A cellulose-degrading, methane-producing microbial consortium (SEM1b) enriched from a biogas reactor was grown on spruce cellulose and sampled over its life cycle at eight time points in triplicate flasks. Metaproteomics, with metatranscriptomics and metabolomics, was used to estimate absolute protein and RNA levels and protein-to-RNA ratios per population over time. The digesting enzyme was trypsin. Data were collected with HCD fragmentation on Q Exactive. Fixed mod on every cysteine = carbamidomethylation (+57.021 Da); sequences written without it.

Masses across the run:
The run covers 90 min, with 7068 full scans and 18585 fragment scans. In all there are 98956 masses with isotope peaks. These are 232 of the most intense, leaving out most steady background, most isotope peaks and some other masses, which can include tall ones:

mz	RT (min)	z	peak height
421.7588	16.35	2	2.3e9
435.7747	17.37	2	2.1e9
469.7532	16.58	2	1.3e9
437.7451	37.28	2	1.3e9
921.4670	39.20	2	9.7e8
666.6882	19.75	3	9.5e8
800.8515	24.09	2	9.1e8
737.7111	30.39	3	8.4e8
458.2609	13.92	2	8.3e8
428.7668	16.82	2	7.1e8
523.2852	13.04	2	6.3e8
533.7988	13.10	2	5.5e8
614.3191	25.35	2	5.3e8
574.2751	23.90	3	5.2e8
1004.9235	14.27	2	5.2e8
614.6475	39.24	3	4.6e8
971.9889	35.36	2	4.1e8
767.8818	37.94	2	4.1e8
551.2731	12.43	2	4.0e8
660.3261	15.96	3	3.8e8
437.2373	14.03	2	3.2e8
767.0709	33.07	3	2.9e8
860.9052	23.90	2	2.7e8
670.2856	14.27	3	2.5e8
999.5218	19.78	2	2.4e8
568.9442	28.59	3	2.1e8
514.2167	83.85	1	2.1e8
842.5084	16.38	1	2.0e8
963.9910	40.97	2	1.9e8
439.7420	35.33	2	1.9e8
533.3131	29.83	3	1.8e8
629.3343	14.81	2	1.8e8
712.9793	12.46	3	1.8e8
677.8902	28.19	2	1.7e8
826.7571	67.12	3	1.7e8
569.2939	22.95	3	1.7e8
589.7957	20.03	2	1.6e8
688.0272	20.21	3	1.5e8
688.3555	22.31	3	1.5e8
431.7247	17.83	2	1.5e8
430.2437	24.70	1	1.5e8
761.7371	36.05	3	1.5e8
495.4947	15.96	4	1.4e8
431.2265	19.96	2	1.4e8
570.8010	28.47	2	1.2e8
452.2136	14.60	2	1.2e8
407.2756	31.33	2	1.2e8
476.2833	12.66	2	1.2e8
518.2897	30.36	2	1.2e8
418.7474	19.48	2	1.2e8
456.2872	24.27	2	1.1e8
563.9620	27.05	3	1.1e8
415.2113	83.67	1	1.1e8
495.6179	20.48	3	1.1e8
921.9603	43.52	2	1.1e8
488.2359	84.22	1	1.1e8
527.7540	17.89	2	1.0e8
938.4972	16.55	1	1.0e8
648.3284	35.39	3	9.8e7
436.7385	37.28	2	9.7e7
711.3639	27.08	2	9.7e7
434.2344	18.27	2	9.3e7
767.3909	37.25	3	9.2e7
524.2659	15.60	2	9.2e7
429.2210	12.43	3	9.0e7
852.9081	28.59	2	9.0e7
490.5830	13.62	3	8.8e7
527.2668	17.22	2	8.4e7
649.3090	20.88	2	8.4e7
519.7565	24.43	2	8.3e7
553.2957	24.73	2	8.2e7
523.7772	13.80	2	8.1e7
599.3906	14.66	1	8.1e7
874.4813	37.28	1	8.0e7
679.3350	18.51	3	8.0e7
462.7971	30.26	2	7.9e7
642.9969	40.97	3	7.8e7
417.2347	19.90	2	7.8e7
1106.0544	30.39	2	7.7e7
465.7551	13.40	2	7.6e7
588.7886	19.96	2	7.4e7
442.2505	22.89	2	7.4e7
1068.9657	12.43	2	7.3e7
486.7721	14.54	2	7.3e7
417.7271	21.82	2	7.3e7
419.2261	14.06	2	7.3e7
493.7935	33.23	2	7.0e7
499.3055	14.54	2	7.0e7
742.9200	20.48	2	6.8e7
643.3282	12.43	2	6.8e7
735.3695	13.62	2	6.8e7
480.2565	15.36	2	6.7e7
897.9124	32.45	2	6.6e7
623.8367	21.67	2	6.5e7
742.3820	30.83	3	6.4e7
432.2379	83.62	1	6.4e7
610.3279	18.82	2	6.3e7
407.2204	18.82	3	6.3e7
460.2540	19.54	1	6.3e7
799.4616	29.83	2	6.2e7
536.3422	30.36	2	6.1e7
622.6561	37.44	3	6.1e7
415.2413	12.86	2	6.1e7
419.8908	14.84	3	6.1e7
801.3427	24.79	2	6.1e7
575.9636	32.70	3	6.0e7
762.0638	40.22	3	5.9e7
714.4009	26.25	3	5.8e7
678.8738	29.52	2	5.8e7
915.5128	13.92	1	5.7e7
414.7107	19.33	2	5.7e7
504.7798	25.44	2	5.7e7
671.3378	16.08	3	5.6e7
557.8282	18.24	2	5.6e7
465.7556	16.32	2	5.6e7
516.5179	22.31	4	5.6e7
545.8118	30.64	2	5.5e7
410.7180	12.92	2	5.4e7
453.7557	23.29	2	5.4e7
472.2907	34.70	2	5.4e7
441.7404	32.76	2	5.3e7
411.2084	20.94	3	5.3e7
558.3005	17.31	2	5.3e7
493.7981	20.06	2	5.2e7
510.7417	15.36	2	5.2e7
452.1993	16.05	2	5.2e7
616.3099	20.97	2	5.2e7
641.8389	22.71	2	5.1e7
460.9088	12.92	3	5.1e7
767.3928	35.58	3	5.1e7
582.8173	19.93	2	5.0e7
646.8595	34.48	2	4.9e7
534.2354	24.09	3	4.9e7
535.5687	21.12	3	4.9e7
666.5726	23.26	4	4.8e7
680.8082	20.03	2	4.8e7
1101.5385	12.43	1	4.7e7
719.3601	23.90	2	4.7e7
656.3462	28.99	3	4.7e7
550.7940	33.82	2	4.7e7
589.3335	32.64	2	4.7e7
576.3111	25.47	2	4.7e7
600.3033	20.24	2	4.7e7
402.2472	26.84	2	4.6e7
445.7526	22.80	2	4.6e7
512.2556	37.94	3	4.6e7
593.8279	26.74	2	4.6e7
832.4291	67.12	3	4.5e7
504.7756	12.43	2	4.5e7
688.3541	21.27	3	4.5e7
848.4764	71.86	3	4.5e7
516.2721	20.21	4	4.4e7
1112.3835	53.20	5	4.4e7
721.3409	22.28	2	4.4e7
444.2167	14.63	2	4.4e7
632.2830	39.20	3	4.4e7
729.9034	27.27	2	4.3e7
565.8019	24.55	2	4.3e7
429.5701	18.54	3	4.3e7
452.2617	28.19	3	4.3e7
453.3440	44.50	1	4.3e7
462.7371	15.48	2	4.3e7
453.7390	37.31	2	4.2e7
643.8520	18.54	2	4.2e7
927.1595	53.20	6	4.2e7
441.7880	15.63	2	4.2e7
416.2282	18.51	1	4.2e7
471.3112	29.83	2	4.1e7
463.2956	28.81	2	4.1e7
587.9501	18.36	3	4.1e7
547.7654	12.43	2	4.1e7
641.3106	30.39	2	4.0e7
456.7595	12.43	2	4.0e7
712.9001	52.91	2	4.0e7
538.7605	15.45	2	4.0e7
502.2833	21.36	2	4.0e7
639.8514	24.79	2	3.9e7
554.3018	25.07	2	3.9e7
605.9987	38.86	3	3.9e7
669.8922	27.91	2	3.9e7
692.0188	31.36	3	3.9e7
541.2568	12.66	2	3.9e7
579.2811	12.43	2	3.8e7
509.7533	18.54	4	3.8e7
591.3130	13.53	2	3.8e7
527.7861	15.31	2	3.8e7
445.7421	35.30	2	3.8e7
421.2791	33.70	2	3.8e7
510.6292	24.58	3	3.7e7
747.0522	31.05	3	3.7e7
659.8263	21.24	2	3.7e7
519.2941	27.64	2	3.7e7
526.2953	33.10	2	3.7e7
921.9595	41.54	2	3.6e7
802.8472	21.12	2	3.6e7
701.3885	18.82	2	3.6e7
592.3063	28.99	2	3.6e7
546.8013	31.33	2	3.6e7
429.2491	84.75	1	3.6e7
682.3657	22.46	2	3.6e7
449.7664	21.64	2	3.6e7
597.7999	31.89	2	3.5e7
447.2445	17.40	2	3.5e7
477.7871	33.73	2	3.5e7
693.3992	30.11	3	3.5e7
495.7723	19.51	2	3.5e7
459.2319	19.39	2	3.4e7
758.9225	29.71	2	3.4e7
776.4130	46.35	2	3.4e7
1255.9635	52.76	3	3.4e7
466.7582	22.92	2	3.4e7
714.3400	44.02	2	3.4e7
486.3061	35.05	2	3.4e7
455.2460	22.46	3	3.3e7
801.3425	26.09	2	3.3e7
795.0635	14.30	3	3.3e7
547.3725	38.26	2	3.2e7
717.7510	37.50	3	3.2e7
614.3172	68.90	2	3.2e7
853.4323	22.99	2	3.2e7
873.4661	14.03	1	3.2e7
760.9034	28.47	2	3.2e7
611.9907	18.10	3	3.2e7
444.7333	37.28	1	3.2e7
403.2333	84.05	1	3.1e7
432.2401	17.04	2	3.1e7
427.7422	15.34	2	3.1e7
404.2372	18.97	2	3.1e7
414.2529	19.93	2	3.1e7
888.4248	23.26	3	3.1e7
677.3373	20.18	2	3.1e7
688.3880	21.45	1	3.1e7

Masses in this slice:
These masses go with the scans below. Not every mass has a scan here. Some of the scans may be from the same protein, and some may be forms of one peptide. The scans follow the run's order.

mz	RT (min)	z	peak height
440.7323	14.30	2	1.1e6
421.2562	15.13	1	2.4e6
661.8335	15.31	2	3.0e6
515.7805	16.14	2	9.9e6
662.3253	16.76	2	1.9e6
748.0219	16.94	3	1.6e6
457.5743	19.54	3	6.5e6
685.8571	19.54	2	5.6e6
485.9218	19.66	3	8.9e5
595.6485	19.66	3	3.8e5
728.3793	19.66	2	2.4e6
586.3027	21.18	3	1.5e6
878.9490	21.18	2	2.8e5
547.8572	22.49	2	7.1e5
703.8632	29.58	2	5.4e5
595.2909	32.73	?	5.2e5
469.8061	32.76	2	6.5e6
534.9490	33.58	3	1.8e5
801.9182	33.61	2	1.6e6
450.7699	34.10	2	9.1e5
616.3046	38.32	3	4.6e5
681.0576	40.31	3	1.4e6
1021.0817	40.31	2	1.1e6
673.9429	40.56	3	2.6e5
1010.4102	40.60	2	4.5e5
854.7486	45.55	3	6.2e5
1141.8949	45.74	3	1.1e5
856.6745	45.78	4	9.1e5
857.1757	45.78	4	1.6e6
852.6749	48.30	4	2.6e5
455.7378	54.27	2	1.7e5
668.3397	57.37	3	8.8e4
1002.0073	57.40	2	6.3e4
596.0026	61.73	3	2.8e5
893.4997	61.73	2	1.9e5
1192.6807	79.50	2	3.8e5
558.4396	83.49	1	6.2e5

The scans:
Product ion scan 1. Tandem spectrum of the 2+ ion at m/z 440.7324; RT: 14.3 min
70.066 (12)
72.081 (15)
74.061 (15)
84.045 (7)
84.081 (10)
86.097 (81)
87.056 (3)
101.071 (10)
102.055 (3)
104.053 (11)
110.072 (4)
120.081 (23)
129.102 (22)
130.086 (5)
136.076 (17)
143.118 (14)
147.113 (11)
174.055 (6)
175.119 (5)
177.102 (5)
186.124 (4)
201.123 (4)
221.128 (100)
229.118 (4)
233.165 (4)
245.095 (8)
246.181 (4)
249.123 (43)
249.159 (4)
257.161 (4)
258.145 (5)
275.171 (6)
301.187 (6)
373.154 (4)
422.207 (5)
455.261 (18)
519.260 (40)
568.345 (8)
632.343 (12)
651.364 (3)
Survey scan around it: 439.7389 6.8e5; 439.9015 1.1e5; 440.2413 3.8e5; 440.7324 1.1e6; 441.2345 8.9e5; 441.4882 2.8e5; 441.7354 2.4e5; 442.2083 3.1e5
Peak labels: y1 = 147.113 | y2 = 275.171 | y3 = 422.207 | y4 = 519.260 | y5 = 632.343 | b2 = 249.123 | y1-H2O = 129.102 | y1-NH3 = 130.086 | y2-H2O = 257.161 | y2-NH3 = 258.145 | y4-CH4SO = 455.261 | y5-CH4SO = 568.345 | a1 = 74.061 | a2 = 221.128 | internal-PM[+15.9949] = 245.095 | internal-PM[+15.9949]Q = 373.154 | P immonium = 70.066 | Q-NH3 immonium = 84.045 | K-NH3 immonium = 84.081 | L/I immonium = 86.097 | Q immonium = 101.071 | M immonium = 104.053 | F immonium = 120.081
Match: TFIPM[+15.9949]QK (99%)

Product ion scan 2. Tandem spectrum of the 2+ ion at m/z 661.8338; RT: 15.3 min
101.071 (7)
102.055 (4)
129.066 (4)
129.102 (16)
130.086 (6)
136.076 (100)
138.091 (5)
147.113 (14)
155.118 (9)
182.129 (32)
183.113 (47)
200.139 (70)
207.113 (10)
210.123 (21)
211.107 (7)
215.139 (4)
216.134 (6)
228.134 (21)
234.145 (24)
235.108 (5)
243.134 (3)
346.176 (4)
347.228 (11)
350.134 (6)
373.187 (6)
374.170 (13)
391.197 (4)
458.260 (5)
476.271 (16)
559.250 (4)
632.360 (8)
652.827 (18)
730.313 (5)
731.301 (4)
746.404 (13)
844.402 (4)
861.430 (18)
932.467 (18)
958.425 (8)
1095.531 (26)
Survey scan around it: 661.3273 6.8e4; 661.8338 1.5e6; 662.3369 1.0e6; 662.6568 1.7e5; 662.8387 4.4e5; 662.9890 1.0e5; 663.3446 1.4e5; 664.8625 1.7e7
Peak labels: y1 = 147.113 | y2 = 234.145 | y3 = 347.228 | y4 = 476.271 | y6 = 632.360 | y7 = 746.404 | y8 = 861.430 | y9 = 932.467 | y10 = 1095.531 | b2 = 228.134 | b3 = 391.197 | y1-H2O = 129.102 | y1-NH3 = 130.086 | y2-H2O = 216.134 | y4-H2O = 458.260 | y8-NH3 = 844.402 | b2-H2O = 210.123 | b2-NH3 = 211.107 | b3-H2O = 373.187 | b3-NH3 = 374.170 | b5-H2O = 559.250 | b7-H2O = 730.313 | b7-NH3 = 731.301 | b9-H2O = 958.425 | a1 = 101.071 | a2 = 200.139 | parent-H2O++ = 652.827 | internal-YA-CO = 207.113 | internal-EL-CO = 215.139 | internal-YA = 235.108 | internal-EL = 243.134 | internal-YAD = 350.134 | E immonium = 102.055 | Y immonium = 136.076
Match: QVYADNGVELSK (99%)

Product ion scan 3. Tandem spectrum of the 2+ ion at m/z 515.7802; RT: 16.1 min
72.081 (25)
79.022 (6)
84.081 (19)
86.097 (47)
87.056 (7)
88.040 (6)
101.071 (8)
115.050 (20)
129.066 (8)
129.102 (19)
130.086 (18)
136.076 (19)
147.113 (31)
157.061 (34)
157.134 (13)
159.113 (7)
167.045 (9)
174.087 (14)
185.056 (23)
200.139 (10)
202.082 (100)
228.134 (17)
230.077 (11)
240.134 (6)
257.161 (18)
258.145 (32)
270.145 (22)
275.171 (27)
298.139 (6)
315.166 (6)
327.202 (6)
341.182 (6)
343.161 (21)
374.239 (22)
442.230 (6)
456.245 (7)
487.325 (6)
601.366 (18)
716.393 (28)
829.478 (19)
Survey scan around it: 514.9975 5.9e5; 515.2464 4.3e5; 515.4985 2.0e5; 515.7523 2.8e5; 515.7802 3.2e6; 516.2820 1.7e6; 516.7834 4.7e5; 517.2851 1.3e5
Peak labels: y5 = 601.366 | y6 = 716.393 | y7 = 829.478 | b2 = 202.082 | b3 = 315.166 | b2-NH3 = 185.056 | b3-NH3 = 298.139 | a1 = 87.056 | a2 = 174.087 | L/I immonium = 86.097 | D immonium = 88.040
Match: NSIDALLER (60%)

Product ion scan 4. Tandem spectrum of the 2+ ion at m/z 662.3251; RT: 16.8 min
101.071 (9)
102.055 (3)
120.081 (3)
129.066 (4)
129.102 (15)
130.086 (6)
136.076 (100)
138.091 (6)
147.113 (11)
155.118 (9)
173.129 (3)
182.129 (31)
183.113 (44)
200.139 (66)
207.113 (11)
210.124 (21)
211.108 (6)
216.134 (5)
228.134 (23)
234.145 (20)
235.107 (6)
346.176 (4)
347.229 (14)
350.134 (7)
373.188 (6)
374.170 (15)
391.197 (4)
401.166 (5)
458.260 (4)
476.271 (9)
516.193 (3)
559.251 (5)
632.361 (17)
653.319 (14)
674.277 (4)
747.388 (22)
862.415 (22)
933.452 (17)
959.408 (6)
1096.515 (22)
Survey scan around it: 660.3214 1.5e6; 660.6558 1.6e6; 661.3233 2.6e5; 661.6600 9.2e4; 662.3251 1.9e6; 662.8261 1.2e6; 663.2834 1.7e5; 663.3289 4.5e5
Against scan 2, the neutral mass is about 0.98 Da heavier. Recurring here: that scan's b2, b3, y1, y2, y3, y4 and y6. Moved by the same mass: that scan's y7 to 747.388, y8 to 862.415, y9 to 933.452, y10 to 1096.515.
Peak labels: y1 = 147.113 | y2 = 234.145 | y3 = 347.229 | y4 = 476.271 | y6 = 632.361 | y7 = 747.388 | y8 = 862.415 | y9 = 933.452 | y10 = 1096.515 | b2 = 228.134 | b3 = 391.197 | y1-H2O = 129.102 | y1-NH3 = 130.086 | y2-H2O = 216.134 | y4-H2O = 458.260 | b2-H2O = 210.124 | b2-NH3 = 211.108 | b3-H2O = 373.188 | b3-NH3 = 374.170 | b5-H2O = 559.251 | b6-H2O = 674.277 | b9-H2O = 959.408 | a1 = 101.071 | a2 = 200.139 | parent-H2O++ = 653.319 | internal-YA-CO = 207.113 | internal-YA = 235.107 | internal-YAD = 350.134 | internal-N[+0.9840]GVE = 401.166 | E immonium = 102.055 | Y immonium = 136.076
Match: QVYADN[+0.9840]GVELSK (99%)

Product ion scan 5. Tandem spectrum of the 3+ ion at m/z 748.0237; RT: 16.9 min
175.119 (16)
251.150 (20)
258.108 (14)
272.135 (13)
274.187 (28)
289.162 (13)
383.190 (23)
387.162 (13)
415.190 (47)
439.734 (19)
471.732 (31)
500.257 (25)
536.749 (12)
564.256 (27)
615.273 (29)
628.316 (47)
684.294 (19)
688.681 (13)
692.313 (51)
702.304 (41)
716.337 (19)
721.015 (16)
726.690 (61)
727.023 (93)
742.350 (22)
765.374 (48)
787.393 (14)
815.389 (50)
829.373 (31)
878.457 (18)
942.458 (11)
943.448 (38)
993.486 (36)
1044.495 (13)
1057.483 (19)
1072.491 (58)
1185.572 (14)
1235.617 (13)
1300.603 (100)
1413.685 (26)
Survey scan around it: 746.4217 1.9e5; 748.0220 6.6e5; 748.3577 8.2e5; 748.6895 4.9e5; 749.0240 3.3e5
Peak labels: y1 = 175.119 | y2 = 289.162 | y4 = 564.256 | y5 = 692.313 | y6 = 829.373 | y6++ = 415.190 | y7 = 942.458 | y7++ = 471.732 | y8 = 1057.483 | b2 = 272.135 | b3 = 387.162 | b5 = 615.273 | b6 = 702.304 | b7 = 815.389 | b8 = 943.448 | b9 = 1072.491 | b9++ = 536.749 | b10 = 1185.572 | b11 = 1300.603 | b12 = 1413.685 | y4-CH4SO = 500.257 | y5-CH4SO = 628.316 | y6-CH4SO = 765.374 | y6-CH4SO++ = 383.190 | y7-CH4SO = 878.457 | y7-CH4SO++ = 439.734 | y8-CH4SO = 993.486 | y10-CH4SO = 1235.617 | b6-H2O = 684.294 | a7 = 787.393 | a9 = 1044.495 | parent-CH4SO+++ = 726.690 | parent-NH3+++ = 742.350 | internal-LH = 251.150 | internal-QE = 258.108 | parent-CH4SO+++ isotope = 727.023
Match: DRDVESLQEIDLHQQM[+15.9949]NR (99%)

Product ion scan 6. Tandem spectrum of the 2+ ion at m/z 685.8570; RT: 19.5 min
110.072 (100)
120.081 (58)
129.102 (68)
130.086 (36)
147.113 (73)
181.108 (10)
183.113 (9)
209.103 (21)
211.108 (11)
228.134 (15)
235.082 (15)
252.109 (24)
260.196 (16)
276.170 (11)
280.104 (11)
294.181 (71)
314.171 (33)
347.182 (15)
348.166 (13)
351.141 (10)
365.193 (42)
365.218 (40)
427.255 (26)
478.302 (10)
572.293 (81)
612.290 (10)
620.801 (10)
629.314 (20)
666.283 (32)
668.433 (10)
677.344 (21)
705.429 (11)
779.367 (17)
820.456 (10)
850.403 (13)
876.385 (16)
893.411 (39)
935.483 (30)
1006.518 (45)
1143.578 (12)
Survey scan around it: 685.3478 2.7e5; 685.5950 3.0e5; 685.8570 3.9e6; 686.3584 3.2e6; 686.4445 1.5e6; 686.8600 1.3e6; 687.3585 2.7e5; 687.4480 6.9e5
Peak labels: y1 = 147.113 | y2 = 294.181 | y3 = 365.218 | y4 = 478.302 | y6 = 705.429 | y7 = 820.456 | y8 = 935.483 | y9 = 1006.518 | y10 = 1143.578 | y10++ = 572.293 | y11++ = 629.314 | b2 = 228.134 | b3 = 365.193 | b6 = 666.283 | b7 = 779.367 | b8 = 893.411 | y1-H2O = 129.102 | y1-NH3 = 130.086 | y2-H2O = 276.170 | y11-NH3++ = 620.801 | b2-NH3 = 211.108 | b3-H2O = 347.182 | b3-NH3 = 348.166 | b8-NH3 = 876.385 | parent-NH3++ = 677.344 | internal-HA-CO = 181.108 | internal-HA = 209.103 | internal-NH = 252.109 | H immonium = 110.072 | F immonium = 120.081
Match: INHADDLNIAFK (99%)

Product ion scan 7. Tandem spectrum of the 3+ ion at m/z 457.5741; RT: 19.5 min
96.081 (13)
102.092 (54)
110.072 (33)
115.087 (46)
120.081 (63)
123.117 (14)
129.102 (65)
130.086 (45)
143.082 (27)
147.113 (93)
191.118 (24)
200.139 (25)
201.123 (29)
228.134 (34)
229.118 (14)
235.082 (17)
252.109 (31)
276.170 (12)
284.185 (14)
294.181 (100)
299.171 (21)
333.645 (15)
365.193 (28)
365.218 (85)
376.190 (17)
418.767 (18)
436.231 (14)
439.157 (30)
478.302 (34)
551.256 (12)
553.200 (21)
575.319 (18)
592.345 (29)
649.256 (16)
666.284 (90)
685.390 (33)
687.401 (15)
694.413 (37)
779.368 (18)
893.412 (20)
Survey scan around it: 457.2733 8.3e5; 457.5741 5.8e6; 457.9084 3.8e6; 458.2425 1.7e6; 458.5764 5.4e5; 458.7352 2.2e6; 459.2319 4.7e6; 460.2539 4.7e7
The same neutral mass as scan 6, at another charge and at about the same time. Shared peaks include scan 6's b3, b6, b7, b8, y1, y2, y3 and y4.
Peak labels: y1 = 147.113 | y2 = 294.181 | y3 = 365.218 | y4 = 478.302 | y5 = 592.345 | b2 = 228.134 | b3 = 365.193 | b4 = 436.231 | b5 = 551.256 | b6 = 666.284 | b6++ = 333.645 | b7 = 779.368 | b8 = 893.412 | y1-H2O = 129.102 | y1-NH3 = 130.086 | y2-H2O = 276.170 | y5-NH3 = 575.319 | b6-NH3 = 649.256 | a2 = 200.139 | internal-DL-CO = 201.123 | internal-DL = 229.118 | internal-NH = 252.109 | internal-NIA = 299.171 | internal-HADD = 439.157 | H immonium = 110.072 | F immonium = 120.081
Match: INHADDLNIAFK (99%)

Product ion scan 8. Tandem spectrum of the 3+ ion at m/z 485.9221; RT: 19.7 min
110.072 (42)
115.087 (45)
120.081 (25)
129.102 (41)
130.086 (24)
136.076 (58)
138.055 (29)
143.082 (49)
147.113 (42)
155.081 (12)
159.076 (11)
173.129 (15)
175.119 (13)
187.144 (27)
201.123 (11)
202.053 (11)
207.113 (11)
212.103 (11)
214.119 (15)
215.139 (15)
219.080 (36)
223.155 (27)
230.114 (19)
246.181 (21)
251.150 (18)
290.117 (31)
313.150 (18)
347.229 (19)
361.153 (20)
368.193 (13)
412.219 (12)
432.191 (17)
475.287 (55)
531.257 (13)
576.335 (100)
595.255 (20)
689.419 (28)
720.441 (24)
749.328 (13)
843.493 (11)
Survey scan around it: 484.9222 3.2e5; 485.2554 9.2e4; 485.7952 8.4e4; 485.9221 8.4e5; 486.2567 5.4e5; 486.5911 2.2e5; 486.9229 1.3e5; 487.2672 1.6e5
Peak labels: y1 = 147.113 | y2 = 246.181 | y3 = 347.229 | y5 = 475.287 | y6 = 576.335 | y7 = 689.419 | b2 = 143.082 | b3 = 214.119 | b4 = 361.153 | b5 = 432.191 | b6 = 595.255 | y1-H2O = 129.102 | y1-NH3 = 130.086 | y4-NH3++ = 201.123 | y9-H2O = 843.493 | b5-CH4SO = 368.193 | b6-CH4SO = 531.257 | b8-H2O = 749.328 | a2 = 115.087 | internal-TG = 159.076 | internal-TL-CO = 187.144 | internal-TGA-H2O = 212.103 | internal-TL = 215.139 | internal-AM[+15.9949] = 219.080 | internal-TGA = 230.114 | internal-AAM[+15.9949] = 290.117 | Y immonium = 136.076
Match: AAAM[+15.9949]AYATLTGATVK (99%)

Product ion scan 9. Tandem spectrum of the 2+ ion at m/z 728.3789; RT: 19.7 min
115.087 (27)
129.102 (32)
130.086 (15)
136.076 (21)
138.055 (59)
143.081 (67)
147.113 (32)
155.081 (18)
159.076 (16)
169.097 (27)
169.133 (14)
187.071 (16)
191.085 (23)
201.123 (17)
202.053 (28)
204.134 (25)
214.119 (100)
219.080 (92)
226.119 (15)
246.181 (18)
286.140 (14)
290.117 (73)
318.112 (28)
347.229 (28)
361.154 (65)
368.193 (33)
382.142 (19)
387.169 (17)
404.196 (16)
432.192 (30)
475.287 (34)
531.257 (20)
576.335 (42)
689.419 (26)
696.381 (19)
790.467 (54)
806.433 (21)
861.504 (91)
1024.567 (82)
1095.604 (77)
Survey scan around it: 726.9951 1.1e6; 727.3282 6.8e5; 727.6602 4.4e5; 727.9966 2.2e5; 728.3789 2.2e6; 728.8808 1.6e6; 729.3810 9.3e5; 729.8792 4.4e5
The same neutral mass as scan 8, in a different charge state and at about the same time. The peaks in common include that scan's b4, b5, y1, y2, y3, y5, y6 and y7.
Peak labels: y1 = 147.113 | y2 = 246.181 | y3 = 347.229 | y5 = 475.287 | y6 = 576.335 | y7 = 689.419 | y8 = 790.467 | y9 = 861.504 | y10 = 1024.567 | y11 = 1095.604 | b2 = 143.081 | b3 = 214.119 | b4 = 361.154 | b5 = 432.192 | y1-H2O = 129.102 | y1-NH3 = 130.086 | b5-CH4SO = 368.193 | b6-CH4SO = 531.257 | a2 = 115.087 | a5 = 404.196 | parent-CH4SO++ = 696.381 | internal-TG = 159.076 | internal-AM[+15.9949]-CO = 191.085 | internal-TV = 201.123 | internal-AM[+15.9949] = 219.080 | internal-AAM[+15.9949] = 290.117 | internal-M[+15.9949]AY = 382.142 | Y immonium = 136.076
Match: AAAM[+15.9949]AYATLTGATVK (99%)

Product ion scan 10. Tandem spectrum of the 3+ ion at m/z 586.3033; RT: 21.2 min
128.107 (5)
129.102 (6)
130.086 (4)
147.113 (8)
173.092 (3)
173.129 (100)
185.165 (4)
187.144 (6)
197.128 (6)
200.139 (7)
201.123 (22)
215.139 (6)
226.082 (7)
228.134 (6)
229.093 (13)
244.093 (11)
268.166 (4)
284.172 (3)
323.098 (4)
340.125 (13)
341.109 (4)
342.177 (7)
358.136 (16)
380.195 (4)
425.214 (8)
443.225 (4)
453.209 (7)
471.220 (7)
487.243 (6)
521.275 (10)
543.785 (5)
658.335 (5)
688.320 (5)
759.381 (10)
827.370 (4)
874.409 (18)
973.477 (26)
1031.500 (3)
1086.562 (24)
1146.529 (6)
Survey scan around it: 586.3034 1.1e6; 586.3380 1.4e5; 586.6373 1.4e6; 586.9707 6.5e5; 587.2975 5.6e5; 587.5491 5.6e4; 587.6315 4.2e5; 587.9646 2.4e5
Peak labels: y1 = 147.113 | y4 = 521.275 | y5 = 658.335 | y6 = 759.381 | y6++ = 380.195 | y7 = 874.409 | y8 = 973.477 | y8++ = 487.243 | y9 = 1086.562 | y9++ = 543.785 | b2 = 201.123 | y1-H2O = 129.102 | y1-NH3 = 130.086 | a2 = 173.129 | internal-TI-CO = 187.144 | internal-TI-H2O = 197.128 | internal-NI-CO = 200.139 | internal-TI = 215.139 | internal-EN-H2O = 226.082 | internal-NI = 228.134 | internal-NN = 229.093 | internal-EN = 244.093 | internal-ENN-H2O = 340.125 | internal-NNI = 342.177 | internal-ENN = 358.136 | internal-VDTH = 453.209 | internal-LENN = 471.220
Match: SLENNIIVDTHCTIK (99%)

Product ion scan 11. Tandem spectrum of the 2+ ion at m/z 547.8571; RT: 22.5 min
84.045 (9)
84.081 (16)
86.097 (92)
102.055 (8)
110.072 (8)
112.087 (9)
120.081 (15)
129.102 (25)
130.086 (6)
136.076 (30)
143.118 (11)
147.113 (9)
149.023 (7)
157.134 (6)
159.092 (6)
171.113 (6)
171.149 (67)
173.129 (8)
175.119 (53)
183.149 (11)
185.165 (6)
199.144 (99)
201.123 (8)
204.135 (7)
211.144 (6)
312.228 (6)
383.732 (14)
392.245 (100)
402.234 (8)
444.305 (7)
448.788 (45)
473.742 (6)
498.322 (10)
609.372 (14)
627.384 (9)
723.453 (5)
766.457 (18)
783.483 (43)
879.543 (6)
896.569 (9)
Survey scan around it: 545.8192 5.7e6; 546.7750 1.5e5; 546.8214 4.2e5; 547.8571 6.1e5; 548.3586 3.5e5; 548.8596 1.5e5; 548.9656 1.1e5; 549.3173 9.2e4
Peak labels: y1 = 175.119 | y3 = 444.305 | y6 = 783.483 | y6++ = 392.245 | y7 = 896.569 | y7++ = 448.788 | y8++ = 498.322 | b2 = 199.144 | b3 = 312.228 | y6-NH3 = 766.457 | y6-NH3++ = 383.732 | y7-NH3 = 879.543 | a2 = 171.149 | internal-LP-CO = 183.149 | internal-LP = 211.144 | internal-PIELR = 609.372 | E-H2O immonium = 84.045 | L/I immonium = 86.097 | E immonium = 102.055 | R-NH3 immonium = 112.087
Match: VVLPIELRR (50%); or VVIPIELRR (50%)

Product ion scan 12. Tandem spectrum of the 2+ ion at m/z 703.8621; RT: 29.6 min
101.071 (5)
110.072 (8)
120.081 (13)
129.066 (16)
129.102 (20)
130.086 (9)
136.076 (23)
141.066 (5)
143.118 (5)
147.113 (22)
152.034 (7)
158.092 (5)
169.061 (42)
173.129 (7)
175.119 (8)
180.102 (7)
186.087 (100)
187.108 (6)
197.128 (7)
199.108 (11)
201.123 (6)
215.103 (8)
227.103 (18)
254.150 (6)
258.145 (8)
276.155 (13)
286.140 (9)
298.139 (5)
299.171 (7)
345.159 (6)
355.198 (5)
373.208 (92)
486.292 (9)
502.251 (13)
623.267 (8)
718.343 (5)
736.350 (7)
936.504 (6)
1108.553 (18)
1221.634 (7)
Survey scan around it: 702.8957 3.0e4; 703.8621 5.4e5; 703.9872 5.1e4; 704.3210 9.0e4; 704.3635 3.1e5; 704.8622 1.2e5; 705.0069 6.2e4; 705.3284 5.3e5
Peak labels: y1 = 147.113 | y2 = 276.155 | y3 = 373.208 | y4 = 486.292 | y8 = 936.504 | y10 = 1108.553 | y11 = 1221.634 | b2 = 186.087 | b3 = 299.171 | y1-H2O = 129.102 | y1-NH3 = 130.086 | y2-H2O = 258.145 | y3-H2O = 355.198 | b2-NH3 = 169.061 | a2 = 158.092 | internal-SL-CO = 173.129 | internal-PE-CO = 199.108 | internal-SL = 201.123 | internal-PE = 227.103 | internal-IGD = 286.140 | Q immonium = 101.071 | Y immonium = 136.076
Match: GQIGDYSSLIPEK (99%)

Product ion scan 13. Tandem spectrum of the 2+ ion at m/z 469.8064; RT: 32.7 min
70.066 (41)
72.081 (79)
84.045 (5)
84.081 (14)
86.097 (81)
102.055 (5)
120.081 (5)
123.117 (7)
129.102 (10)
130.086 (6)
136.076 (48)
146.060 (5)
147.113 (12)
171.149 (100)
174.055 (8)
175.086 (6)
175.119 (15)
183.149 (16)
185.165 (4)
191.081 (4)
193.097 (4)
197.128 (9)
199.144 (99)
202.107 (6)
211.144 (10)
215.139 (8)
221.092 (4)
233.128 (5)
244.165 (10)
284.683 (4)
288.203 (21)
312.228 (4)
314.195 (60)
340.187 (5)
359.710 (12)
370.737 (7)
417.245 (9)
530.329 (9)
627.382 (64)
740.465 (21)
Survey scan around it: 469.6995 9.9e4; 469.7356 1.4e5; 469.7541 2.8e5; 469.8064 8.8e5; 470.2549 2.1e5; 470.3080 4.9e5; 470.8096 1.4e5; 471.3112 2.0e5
Peak labels: y1 = 175.119 | y2 = 288.203 | y3 = 417.245 | y4 = 530.329 | y5 = 627.382 | y5++ = 314.195 | y6 = 740.465 | y6++ = 370.737 | b2 = 199.144 | b3 = 312.228 | a2 = 171.149 | internal-LP-CO = 183.149 | internal-LP = 211.144 | internal-PIE = 340.187 | P immonium = 70.066 | V immonium = 72.081 | E-H2O immonium = 84.045 | L/I immonium = 86.097 | E immonium = 102.055
Match: VVLPIELR (50%); or VVIPIELR (50%)

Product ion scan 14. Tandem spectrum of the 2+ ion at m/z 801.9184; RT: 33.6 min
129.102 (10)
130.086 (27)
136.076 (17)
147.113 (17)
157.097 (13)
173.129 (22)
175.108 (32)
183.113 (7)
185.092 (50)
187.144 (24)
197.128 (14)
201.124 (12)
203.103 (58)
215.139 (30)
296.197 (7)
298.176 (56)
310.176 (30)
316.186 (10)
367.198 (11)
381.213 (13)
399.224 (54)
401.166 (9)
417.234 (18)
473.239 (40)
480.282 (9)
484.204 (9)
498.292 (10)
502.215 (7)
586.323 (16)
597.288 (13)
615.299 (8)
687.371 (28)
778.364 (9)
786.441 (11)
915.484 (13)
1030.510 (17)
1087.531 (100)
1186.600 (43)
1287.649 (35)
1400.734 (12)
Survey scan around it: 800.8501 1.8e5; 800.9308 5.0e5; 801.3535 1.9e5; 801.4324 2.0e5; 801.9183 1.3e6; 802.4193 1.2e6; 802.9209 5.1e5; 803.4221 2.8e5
Peak labels: y1 = 147.113 | y2 = 310.176 | y3 = 473.239 | y4 = 586.323 | y5 = 687.371 | y6 = 786.441 | y7 = 915.484 | y8 = 1030.510 | y9 = 1087.531 | y10 = 1186.600 | y11 = 1287.649 | y12 = 1400.734 | b2 = 203.103 | b3 = 316.186 | b4 = 417.234 | y1-H2O = 129.102 | y1-NH3 = 130.086 | b2-H2O = 185.092 | b3-H2O = 298.176 | b4-H2O = 399.224 | b5-H2O = 498.292 | a2 = 175.108 | internal-VG = 157.097 | internal-TV-CO = 173.129 | internal-TV-H2O = 183.113 | internal-TL-CO = 187.144 | internal-TL-H2O = 197.128 | internal-TV = 201.124 | internal-TL = 215.139 | internal-VGDE = 401.166 | Y immonium = 136.076
Match: TTLTVGDEVTLYYK (99%)

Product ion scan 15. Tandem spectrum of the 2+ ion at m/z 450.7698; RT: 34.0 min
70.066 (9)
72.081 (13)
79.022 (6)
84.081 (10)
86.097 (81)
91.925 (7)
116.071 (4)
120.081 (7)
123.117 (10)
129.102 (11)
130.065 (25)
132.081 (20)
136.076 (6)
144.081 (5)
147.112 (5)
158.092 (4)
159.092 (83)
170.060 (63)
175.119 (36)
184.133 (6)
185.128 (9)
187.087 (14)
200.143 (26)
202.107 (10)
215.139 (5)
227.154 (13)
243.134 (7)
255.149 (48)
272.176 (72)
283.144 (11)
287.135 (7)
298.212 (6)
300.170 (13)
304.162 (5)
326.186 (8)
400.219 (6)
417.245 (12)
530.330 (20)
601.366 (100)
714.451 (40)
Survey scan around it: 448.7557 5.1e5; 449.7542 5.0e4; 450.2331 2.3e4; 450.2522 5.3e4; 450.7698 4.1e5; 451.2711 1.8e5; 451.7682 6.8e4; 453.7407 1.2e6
Peak labels: y1 = 175.119 | y2 = 304.162 | y3 = 417.245 | y4 = 530.330 | y5 = 601.366 | y6 = 714.451 | b2 = 300.170 | y1-NH3 = 158.092 | y2-NH3 = 287.135 | y3-NH3 = 400.219 | a2 = 272.176 | internal-LA = 185.128 | internal-LE-CO = 215.139 | internal-LE = 243.134 | internal-LAL = 298.212 | L/I immonium = 86.097 | W immonium = 159.092
Match: WLALLER (99%)

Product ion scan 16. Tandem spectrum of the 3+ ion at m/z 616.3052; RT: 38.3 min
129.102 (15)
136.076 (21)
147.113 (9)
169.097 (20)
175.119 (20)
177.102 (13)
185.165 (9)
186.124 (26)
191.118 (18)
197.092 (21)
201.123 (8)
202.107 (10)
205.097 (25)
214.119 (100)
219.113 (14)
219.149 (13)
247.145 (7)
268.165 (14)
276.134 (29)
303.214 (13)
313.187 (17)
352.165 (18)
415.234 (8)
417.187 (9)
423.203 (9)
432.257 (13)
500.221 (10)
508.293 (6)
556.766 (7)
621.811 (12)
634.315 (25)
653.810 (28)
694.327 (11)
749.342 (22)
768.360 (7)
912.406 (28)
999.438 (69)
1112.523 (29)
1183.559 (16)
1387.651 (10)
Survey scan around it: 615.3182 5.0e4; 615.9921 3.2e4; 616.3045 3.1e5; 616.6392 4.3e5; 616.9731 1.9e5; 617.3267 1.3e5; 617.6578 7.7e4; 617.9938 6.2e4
Peak labels: y1 = 175.119 | y2 = 303.214 | y3 = 432.257 | y5 = 634.315 | y6 = 749.342 | y7 = 912.406 | y8 = 999.438 | y8++ = 500.221 | y9 = 1112.523 | y9++ = 556.766 | y10 = 1183.559 | y12 = 1387.651 | y12++ = 694.327 | b2 = 214.119 | b3 = 313.187 | y3-NH3 = 415.234 | b2-NH3 = 197.092 | a2 = 186.124 | internal-FG-CO = 177.102 | internal-FA-CO = 191.118 | internal-LS = 201.123 | internal-FG = 205.097 | internal-FA = 219.113 | internal-VF-CO = 219.149 | internal-VF = 247.145 | internal-GFA = 276.134 | internal-FGF = 352.165 | internal-FGFA = 423.203 | Y immonium = 136.076
Match: VNVFGFALSYDSDEKR (99%)

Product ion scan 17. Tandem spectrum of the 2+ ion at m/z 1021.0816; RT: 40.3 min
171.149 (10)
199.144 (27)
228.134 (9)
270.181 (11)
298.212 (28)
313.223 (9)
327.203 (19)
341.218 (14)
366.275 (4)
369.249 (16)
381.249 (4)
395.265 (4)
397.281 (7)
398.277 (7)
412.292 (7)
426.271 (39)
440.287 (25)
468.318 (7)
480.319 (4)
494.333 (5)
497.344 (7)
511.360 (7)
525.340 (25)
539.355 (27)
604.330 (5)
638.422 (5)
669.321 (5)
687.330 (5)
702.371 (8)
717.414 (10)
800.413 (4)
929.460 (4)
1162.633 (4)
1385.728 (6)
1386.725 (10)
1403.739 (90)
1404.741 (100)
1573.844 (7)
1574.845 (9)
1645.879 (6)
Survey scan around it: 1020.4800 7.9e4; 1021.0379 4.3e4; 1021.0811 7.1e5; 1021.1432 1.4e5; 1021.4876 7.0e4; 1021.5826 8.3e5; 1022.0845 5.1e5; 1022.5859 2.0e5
Peak labels: y5 = 604.330 | y6 = 717.414 | y11 = 1162.633 | y14 = 1403.739 | y14++ = 702.371 | y16 = 1573.844 | b2 = 199.144 | b3 = 298.212 | b4 = 397.281 | b5 = 468.318 | b6 = 525.340 | b7 = 638.422 | y14-H2O = 1385.728 | a2 = 171.149 | a6 = 497.344 | internal-VAG = 228.134 | internal-VVA = 270.181 | internal-VVAG = 327.203 | internal-VAGI = 341.218 | internal-VVVA = 369.249 | y14 isotope = 1404.741 | y16 isotope = 1574.845
Match: VVVVAGIPGSGSTTVLENTLK (90%)

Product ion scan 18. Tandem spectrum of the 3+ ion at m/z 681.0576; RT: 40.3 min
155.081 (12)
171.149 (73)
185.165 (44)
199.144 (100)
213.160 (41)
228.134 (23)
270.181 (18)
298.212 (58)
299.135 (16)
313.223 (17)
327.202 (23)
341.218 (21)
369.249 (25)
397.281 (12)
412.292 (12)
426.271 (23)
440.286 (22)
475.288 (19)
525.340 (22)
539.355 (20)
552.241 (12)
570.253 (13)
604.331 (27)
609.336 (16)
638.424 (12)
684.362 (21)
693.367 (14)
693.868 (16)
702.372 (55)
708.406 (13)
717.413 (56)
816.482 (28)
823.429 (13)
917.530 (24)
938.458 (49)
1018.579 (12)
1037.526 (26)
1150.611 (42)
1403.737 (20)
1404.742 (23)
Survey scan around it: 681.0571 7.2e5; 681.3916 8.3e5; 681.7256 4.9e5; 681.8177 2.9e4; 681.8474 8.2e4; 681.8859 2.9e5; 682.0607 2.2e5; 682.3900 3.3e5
The same neutral mass as scan 17, in a different charge state and at about the same time. The peaks in common include scan 17's b3, b4, b6, b7, y5, y6, y14 and y14++.
Peak labels: y4 = 475.288 | y5 = 604.331 | y6 = 717.413 | y7 = 816.482 | y8 = 917.530 | y9 = 1018.579 | y14 = 1403.737 | y14++ = 702.372 | b2 = 199.144 | b3 = 298.212 | b4 = 397.281 | b6 = 525.340 | b7 = 638.424 | y14-H2O++ = 693.367 | a2 = 171.149 | internal-PG = 155.081 | internal-VAG = 228.134 | internal-VVA = 270.181 | internal-PGSG = 299.135 | internal-VVAG = 327.202 | internal-VAGI = 341.218 | internal-VVVA = 369.249 | y14-H2O++ isotope = 693.868 | y14 isotope = 1404.742
Match: VVVVAGIPGSGSTTVLENTLK (99%)
Another precursor seems to contribute: IVLVDDVLYTGR, charge 2, m/z 681.89; its peaks: b2 = 213.160 | y5 = 609.336 | y6 = 708.406 | y7 = 823.429 | y8 = 938.458 | y9 = 1037.526 | y10 = 1150.611

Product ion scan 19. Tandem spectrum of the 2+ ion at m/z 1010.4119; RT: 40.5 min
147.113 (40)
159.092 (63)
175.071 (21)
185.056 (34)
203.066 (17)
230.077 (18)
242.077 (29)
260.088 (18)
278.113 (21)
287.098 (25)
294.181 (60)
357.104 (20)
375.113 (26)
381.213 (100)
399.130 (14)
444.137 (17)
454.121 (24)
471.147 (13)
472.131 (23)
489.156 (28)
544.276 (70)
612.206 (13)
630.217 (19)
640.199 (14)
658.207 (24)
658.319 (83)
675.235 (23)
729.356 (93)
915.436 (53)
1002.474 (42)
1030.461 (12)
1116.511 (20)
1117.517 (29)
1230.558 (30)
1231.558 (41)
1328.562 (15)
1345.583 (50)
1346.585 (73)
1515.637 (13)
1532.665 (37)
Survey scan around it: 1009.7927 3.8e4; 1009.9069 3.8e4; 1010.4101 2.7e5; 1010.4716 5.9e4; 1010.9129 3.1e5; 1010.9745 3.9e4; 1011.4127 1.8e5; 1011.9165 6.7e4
Peak labels: y1 = 147.113 | y2 = 294.181 | y3 = 381.213 | y4 = 544.276 | y5 = 658.319 | y6 = 729.356 | y7 = 915.436 | y8 = 1002.474 | y9 = 1116.511 | y10 = 1230.558 | y11 = 1345.583 | b2 = 203.066 | b3 = 260.088 | b4 = 375.113 | b5 = 489.156 | b6 = 675.235 | y11-NH3 = 1328.562 | b2-H2O = 185.056 | b3-H2O = 242.077 | b4-H2O = 357.104 | b5-H2O = 471.147 | b5-NH3 = 472.131 | b6-NH3 = 658.207 | a2 = 175.071 | internal-DN = 230.077 | internal-NY = 278.113 | internal-GDN = 287.098 | W immonium = 159.092 | y10 isotope = 1231.558 | y11 isotope = 1346.585
Match: DSGDNWDNNSWANYSFK (99%)

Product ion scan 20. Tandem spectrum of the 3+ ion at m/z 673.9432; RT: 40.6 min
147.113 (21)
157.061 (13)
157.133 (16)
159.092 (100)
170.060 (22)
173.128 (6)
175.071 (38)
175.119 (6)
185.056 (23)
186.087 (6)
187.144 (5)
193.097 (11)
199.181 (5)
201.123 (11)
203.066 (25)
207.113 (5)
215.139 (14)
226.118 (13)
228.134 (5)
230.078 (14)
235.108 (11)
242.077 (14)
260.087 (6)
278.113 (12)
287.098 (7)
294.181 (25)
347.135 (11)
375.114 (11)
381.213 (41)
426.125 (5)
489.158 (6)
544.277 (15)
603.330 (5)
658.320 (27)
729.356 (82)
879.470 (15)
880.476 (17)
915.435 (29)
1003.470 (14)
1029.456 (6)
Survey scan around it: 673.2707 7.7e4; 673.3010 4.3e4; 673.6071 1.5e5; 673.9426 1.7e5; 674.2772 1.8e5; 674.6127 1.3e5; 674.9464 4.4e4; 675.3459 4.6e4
The same neutral mass as scan 19, in a different charge state and at about the same time. Shared peaks include that scan's b5, y1, y2, y3, y4, y5, y6 and y7.
Peak labels: y1 = 147.113 | y2 = 294.181 | y3 = 381.213 | y4 = 544.277 | y5 = 658.320 | y6 = 729.356 | y7 = 915.435 | b2 = 203.066 | b3 = 260.087 | b4 = 375.114 | b5 = 489.158 | b2-H2O = 185.056 | b3-H2O = 242.077 | a2 = 175.071 | internal-AN = 186.087 | internal-SF-CO = 207.113 | internal-DN = 230.078 | internal-SF = 235.108 | internal-NY = 278.113 | internal-GDN = 287.098 | W immonium = 159.092
Match: DSGDNWDNNSWANYSFK (99%)

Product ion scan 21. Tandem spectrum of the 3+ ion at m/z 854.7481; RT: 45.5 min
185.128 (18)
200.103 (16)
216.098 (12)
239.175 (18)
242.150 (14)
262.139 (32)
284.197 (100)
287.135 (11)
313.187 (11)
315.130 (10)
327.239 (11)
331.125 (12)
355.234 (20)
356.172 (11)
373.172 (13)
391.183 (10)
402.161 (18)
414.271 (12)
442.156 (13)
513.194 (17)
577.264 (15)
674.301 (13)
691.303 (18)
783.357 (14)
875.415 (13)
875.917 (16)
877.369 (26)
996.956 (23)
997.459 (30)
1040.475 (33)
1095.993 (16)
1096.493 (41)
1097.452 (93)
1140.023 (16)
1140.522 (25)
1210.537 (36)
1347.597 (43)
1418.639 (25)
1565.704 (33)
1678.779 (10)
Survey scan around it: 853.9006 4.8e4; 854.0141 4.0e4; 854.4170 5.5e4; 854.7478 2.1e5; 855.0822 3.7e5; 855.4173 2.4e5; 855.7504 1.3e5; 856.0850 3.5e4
Peak labels: y2 = 262.139 | y3 = 391.183 | y4 = 577.264 | y5 = 691.303 | y7 = 877.369 | y9 = 1097.452 | y10 = 1210.537 | y11 = 1347.597 | y11++ = 674.301 | y12 = 1418.639 | y13 = 1565.704 | y13++ = 783.357 | y14 = 1678.779 | y15++ = 875.415 | y18++ = 996.956 | y19++ = 1040.475 | y21++ = 1140.023 | b3 = 284.197 | b4 = 355.234 | y3-H2O = 373.172 | y6-NH3++ = 402.161 | y20-NH3++ = 1095.993 | a4 = 327.239 | internal-LA = 185.128 | internal-AQ = 200.103 | internal-QS = 216.098 | internal-AQS = 287.135 | internal-LAQ = 313.187 | internal-GADA = 315.130 | internal-SGAD = 331.125 | internal-FAH = 356.172 | y15++ isotope = 875.917 | y18++ isotope = 997.459 | y20-NH3++ isotope = 1096.493 | y21++ isotope = 1140.522
Match: GLLAQSGADAIFAHIGYGENWEDK (99%)

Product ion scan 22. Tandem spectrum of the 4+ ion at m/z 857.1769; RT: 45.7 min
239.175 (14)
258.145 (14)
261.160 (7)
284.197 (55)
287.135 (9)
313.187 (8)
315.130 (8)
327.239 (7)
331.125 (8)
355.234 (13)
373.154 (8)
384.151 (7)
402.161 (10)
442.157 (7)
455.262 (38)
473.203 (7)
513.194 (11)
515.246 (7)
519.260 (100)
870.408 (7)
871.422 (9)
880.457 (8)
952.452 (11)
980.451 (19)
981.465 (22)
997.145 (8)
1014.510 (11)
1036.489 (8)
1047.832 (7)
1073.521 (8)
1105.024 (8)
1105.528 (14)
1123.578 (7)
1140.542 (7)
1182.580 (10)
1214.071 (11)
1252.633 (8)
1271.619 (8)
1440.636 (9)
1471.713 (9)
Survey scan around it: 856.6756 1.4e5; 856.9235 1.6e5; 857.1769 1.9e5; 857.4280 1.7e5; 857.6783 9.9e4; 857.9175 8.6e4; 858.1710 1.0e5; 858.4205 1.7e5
Peak labels: y4 = 519.260 | y7 = 880.457 | y9 = 1123.578 | y10 = 1252.633 | y17++ = 1036.489 | y18++ = 1105.024 | y19++ = 1140.542 | y20++ = 1214.071 | b3 = 284.197 | b4 = 355.234 | y2-NH3 = 258.145 | y4-CH4SO = 455.262 | a4 = 327.239 | internal-IF = 261.160 | internal-AQS = 287.135 | internal-LAQ = 313.187 | internal-GADA = 315.130 | internal-SGAD = 331.125 | internal-PM[+15.9949]Q = 373.154 | y18++ isotope = 1105.528
Match: GLLAQSGADAIFAHIGYGENWEDKTFIPM[+15.9949]QK with an M+2 precursor (85%)

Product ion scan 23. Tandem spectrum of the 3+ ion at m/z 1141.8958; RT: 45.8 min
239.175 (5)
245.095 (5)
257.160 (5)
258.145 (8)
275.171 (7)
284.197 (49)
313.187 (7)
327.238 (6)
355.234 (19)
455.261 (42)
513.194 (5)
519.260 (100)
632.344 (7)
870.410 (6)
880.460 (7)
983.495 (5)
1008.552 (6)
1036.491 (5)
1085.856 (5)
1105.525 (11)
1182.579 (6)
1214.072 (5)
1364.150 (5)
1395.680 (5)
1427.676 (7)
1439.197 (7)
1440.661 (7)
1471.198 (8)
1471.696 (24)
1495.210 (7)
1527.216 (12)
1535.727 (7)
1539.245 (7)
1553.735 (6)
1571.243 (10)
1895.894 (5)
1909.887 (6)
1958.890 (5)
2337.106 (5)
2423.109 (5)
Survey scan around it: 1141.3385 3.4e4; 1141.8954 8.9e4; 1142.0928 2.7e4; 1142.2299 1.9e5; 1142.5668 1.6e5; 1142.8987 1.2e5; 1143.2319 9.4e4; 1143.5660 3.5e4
Relative to scan 1, this peptide measures about 2543.22 Da heavier. Shared peaks include scan 1's y2, y4 and y5.
Peak labels: y2 = 275.171 | y4 = 519.260 | y5 = 632.344 | y7 = 880.460 | y8 = 1008.552 | y16 = 1958.890 | y17++ = 1036.491 | y20++ = 1214.072 | y25++ = 1427.676 | y26++ = 1471.198 | b3 = 284.197 | b4 = 355.234 | y2-H2O = 257.160 | y2-NH3 = 258.145 | y4-CH4SO = 455.261 | y12-NH3 = 1535.727 | y25-CH4SO++ = 1395.680 | y26-CH4SO++ = 1439.197 | a4 = 327.238 | internal-PM[+15.9949] = 245.095 | internal-LAQ = 313.187 | y26++ isotope = 1471.696
Match: GLLAQSGADAIFAHIGYGENWEDKTFIPM[+15.9949]QK (90%)

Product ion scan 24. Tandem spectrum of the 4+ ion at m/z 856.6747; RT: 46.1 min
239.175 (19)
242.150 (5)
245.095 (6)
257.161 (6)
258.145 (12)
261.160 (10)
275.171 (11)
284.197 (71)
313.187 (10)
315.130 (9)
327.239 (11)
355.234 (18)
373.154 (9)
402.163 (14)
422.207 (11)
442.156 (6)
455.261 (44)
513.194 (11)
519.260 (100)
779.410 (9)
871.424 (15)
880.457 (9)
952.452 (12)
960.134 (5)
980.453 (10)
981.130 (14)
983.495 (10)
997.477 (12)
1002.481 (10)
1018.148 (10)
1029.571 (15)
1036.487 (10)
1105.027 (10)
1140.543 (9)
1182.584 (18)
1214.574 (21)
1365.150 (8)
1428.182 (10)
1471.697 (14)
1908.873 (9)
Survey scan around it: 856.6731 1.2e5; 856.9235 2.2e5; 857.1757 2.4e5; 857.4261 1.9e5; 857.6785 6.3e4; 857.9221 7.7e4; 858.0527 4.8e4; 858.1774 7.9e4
The same neutral mass as scan 23, at another charge and at about the same time. Shared peaks include scan 23's b3, b4, y2, y4, y7 and y17++.
Peak labels: y2 = 275.171 | y3 = 422.207 | y4 = 519.260 | y6 = 779.410 | y7 = 880.457 | y17++ = 1036.487 | y18++ = 1105.027 | y19++ = 1140.543 | y26+++ = 981.130 | b3 = 284.197 | b4 = 355.234 | y2-H2O = 257.161 | y2-NH3 = 258.145 | y4-CH4SO = 455.261 | a4 = 327.239 | internal-PM[+15.9949] = 245.095 | internal-IF = 261.160 | internal-LAQ = 313.187 | internal-GADA = 315.130 | internal-PM[+15.9949]Q = 373.154
Match: GLLAQSGADAIFAHIGYGENWEDKTFIPM[+15.9949]QK (90%)

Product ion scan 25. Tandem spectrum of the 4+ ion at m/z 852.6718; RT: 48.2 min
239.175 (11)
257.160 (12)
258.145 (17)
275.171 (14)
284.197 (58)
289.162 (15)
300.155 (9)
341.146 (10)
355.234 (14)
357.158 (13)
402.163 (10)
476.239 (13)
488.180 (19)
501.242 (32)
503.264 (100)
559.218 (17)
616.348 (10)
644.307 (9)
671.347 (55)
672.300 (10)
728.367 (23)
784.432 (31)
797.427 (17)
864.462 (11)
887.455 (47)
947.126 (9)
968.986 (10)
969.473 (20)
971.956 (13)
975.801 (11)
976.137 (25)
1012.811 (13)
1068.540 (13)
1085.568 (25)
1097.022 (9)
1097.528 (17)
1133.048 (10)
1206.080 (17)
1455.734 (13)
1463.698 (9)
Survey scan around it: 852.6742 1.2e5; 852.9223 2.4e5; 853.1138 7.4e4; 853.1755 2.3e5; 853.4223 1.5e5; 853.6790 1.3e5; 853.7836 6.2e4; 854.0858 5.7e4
Against scan 23, the neutral mass is about 16.01 Da lighter. The peaks in common include scan 23's b3, b4 and y2. Moved by the same mass, divided by the ion's charge: that scan's y4 to 503.264, y5 to 616.348, y7 to 864.462, y20++ to 1206.080.
Peak labels: y2 = 275.171 | y4 = 503.264 | y5 = 616.348 | y7 = 864.462 | y16++ = 971.956 | y18++ = 1097.022 | y20++ = 1206.080 | y26+++ = 975.801 | b3 = 284.197 | b4 = 355.234 | y2-H2O = 257.160 | y2-NH3 = 258.145 | internal-DAI = 300.155 | internal-PMQ = 357.158 | internal-ENWE = 559.218 | y26+++ isotope = 976.137 | y18++ isotope = 1097.528
Match: GLLAQSGADAIFAHIGYGENWEDKTFIPMQK (90%)

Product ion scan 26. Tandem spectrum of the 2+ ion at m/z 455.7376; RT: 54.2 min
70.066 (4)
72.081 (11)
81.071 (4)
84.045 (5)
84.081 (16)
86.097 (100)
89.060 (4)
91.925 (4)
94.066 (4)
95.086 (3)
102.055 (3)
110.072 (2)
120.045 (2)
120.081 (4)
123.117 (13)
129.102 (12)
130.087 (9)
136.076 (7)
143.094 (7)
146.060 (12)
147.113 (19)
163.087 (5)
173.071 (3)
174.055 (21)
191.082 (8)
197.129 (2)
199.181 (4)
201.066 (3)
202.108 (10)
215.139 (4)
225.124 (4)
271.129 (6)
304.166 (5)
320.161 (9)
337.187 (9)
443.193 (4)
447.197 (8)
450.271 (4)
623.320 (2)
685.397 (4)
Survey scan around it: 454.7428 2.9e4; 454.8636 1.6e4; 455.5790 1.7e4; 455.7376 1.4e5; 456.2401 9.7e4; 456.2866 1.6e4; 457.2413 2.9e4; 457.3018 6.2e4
Peak labels: none
Match: no confident match

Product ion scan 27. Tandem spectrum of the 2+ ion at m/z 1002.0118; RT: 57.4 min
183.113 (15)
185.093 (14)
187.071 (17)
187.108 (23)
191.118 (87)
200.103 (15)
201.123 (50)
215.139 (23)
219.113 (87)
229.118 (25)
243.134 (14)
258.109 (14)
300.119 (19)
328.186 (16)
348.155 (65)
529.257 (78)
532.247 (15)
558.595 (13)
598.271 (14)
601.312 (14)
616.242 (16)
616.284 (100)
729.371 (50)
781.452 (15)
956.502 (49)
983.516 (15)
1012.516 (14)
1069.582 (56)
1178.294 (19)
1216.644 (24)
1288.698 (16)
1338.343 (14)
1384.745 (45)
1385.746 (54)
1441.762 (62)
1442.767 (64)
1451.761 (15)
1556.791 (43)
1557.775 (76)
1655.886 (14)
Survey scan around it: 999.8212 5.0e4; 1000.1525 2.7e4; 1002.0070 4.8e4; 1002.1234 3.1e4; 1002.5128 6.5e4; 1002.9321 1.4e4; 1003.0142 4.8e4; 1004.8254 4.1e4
Peak labels: y4 = 529.257 | y5 = 616.284 | y6 = 729.371 | y8 = 956.502 | y9 = 1069.582 | y10 = 1216.644 | y12 = 1384.745 | y13 = 1441.762 | y14 = 1556.791 | b2 = 219.113 | b3 = 348.155 | y5-H2O = 598.271 | a2 = 191.118 | internal-LS-H2O = 183.113 | internal-SP = 185.093 | internal-LS = 201.123 | internal-EV = 229.118 | y12 isotope = 1385.746 | y13 isotope = 1442.767
Match: AFEVDGPAFINILSPCPR (99%)

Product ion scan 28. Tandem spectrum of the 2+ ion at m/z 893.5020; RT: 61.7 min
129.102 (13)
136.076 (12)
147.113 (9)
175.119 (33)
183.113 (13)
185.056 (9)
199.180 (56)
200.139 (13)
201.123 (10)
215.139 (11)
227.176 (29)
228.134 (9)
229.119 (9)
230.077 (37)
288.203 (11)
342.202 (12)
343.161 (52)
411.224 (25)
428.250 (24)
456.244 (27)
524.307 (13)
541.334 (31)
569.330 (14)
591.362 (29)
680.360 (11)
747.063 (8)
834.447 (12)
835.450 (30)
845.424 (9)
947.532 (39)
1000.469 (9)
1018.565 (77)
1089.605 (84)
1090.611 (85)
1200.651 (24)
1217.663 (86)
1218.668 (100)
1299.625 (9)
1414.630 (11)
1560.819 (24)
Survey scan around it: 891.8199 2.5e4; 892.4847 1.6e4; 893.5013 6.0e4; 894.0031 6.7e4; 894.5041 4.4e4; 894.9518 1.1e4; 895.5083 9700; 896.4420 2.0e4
Peak labels: y1 = 175.119 | y2 = 288.203 | y5 = 591.362 | y7 = 834.447 | y8 = 947.532 | y9 = 1018.565 | y10 = 1089.605 | y11 = 1217.663 | b2 = 227.176 | b3 = 342.202 | b4 = 456.244 | b5 = 569.330 | b6-NH3 = 680.360 | a2 = 199.180 | a4 = 428.250 | a5 = 541.334 | internal-NI-CO = 200.139 | internal-LD-CO = 201.123 | internal-NI = 228.134 | internal-LD = 229.119 | internal-DN = 230.077 | internal-LDN = 343.161 | y10 isotope = 1090.611 | y11 isotope = 1218.668
Match: LLDNIQAALNEFGVLR (99%)

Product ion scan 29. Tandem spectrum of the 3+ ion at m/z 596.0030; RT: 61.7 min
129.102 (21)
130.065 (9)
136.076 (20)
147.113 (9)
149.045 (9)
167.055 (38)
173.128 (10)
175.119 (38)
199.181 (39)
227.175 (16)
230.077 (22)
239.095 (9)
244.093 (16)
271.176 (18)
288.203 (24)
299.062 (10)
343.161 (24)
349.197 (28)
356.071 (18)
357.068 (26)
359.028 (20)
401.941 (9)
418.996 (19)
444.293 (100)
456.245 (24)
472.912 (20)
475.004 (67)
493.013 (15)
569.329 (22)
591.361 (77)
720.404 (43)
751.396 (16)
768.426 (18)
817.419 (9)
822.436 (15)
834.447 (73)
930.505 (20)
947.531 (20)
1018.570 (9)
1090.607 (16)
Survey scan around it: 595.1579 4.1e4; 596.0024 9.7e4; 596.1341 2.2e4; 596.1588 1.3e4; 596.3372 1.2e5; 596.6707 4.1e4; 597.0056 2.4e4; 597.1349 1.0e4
Same neutral mass as scan 28, at another charge and at about the same time. Shared peaks include that scan's b4, b5, y1, y2, y5, y7, y8 and y9.
Peak labels: y1 = 175.119 | y2 = 288.203 | y4 = 444.293 | y5 = 591.361 | y6 = 720.404 | y7 = 834.447 | y8 = 947.531 | y9 = 1018.570 | b2 = 227.175 | b4 = 456.245 | b5 = 569.329 | b7 = 768.426 | y2-NH3 = 271.176 | y7-NH3 = 817.419 | y8-NH3 = 930.505 | b7-NH3 = 751.396 | b8-NH3 = 822.436 | a2 = 199.181 | internal-DN = 230.077 | internal-NE = 244.093 | internal-LDN = 343.161
Match: LLDNIQAALNEFGVLR (99%)

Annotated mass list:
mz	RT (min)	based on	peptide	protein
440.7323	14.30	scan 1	TFIPM[+15.9949]QK	Carbohydrate binding family 25 (A3DK79)
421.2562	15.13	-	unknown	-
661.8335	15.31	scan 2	QVYADNGVELSK	Carbohydrate binding family 25 (A3DK79)
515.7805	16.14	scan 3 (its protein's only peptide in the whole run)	NSIDALLER (uncertain)	carA, if the peptide is right (rests on one peptide)
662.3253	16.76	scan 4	QVYADN[+0.9840]GVELSK	Carbohydrate binding family 25 (A3DK79)
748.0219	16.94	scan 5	DRDVESLQEIDLHQQM[+15.9949]NR	adkA
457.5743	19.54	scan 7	INHADDLNIAFK	Carbohydrate binding family 25 (A3DK79)
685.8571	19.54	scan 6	INHADDLNIAFK	Carbohydrate binding family 25 (A3DK79)
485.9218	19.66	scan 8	AAAM[+15.9949]AYATLTGATVK	adkA
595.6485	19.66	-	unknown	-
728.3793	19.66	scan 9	AAAM[+15.9949]AYATLTGATVK	adkA
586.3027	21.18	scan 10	SLENNIIVDTHCTIK	adkA
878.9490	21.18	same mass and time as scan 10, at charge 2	SLENNIIVDTHCTIK	adkA
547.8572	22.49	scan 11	VVLPIELRR (I or L uncertain)	Transcriptional regulator, AbrB family (A3DH78)
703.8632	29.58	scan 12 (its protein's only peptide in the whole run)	GQIGDYSSLIPEK	DUF1947 domain-containing protein (A0A7J4MVV3) (rests on one peptide)
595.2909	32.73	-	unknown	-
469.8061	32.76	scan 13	VVLPIELR (I or L uncertain)	Transcriptional regulator, AbrB family (A3DH78)
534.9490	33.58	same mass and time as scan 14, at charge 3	TTLTVGDEVTLYYK	Carbohydrate binding family 25 (A3DK79)
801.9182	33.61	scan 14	TTLTVGDEVTLYYK	Carbohydrate binding family 25 (A3DK79)
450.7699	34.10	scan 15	WLALLER	porB
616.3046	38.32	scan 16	VNVFGFALSYDSDEKR	Methyl-accepting chemotaxis sensory transducer (A3DFJ7)
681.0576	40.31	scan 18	VVVVAGIPGSGSTTVLENTLK	adkA
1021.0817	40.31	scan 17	VVVVAGIPGSGSTTVLENTLK	adkA
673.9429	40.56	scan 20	DSGDNWDNNSWANYSFK	Carbohydrate binding family 25 (A3DK79)
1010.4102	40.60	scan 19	DSGDNWDNNSWANYSFK	Carbohydrate binding family 25 (A3DK79)
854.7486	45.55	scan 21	GLLAQSGADAIFAHIGYGENWEDK	Carbohydrate binding family 25 (A3DK79)
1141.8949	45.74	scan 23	GLLAQSGADAIFAHIGYGENWEDKTFIPM[+15.9949]QK	Carbohydrate binding family 25 (A3DK79)
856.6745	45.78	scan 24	GLLAQSGADAIFAHIGYGENWEDKTFIPM[+15.9949]QK	Carbohydrate binding family 25 (A3DK79)
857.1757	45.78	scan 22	GLLAQSGADAIFAHIGYGENWEDKTFIPM[+15.9949]QK with an M+2 precursor	Carbohydrate binding family 25 (A3DK79)
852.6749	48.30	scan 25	GLLAQSGADAIFAHIGYGENWEDKTFIPMQK	Carbohydrate binding family 25 (A3DK79)
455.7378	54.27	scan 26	unknown	-
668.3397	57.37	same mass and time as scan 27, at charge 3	AFEVDGPAFINILSPCPR	porB
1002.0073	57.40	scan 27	AFEVDGPAFINILSPCPR	porB
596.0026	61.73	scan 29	LLDNIQAALNEFGVLR	Methyl-accepting chemotaxis sensory transducer (A3DFJ7)
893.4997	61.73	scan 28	LLDNIQAALNEFGVLR	Methyl-accepting chemotaxis sensory transducer (A3DFJ7)
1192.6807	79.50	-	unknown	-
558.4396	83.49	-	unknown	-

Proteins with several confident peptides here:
- Scans 1, 2, 4, 6, 7, 14, 19, 20, 21, 22, 23, 24 and 25: 7 peptides of Carbohydrate binding family 25 (Cthe_3163, A3DK79, Acetivibrio thermocellus). These scans cover residues 6-62 and 73-101 of its 163 residues.
- Scans 5, 8, 9, 10, 17 and 18: 4 peptides of Adenylate kinase (adkA, O26135, Methanothermobacter thermautotrophicus). These scans cover residues 3-23, 75-89 and 132-164 of its 185 residues.
- Scans 11 and 13: 2 peptides of Transcriptional regulator, AbrB family (Cthe_2100, A3DH78, Acetivibrio thermocellus). These scans cover residues 16-24 of its 79 residues.
- Scans 15 and 27: 2 peptides of Pyruvate synthase subunit PorB (porB, L0S1T1, Tepidanaerobacter acetatoxydans). These scans cover residues 206-223 and 300-306 of its 316 residues.
- Scans 16, 28 and 29: 2 peptides of Methyl-accepting chemotaxis sensory transducer (Cthe_1498, A3DFJ7, Acetivibrio thermocellus). These scans cover residues 69-84 and 123-138 of its 602 residues.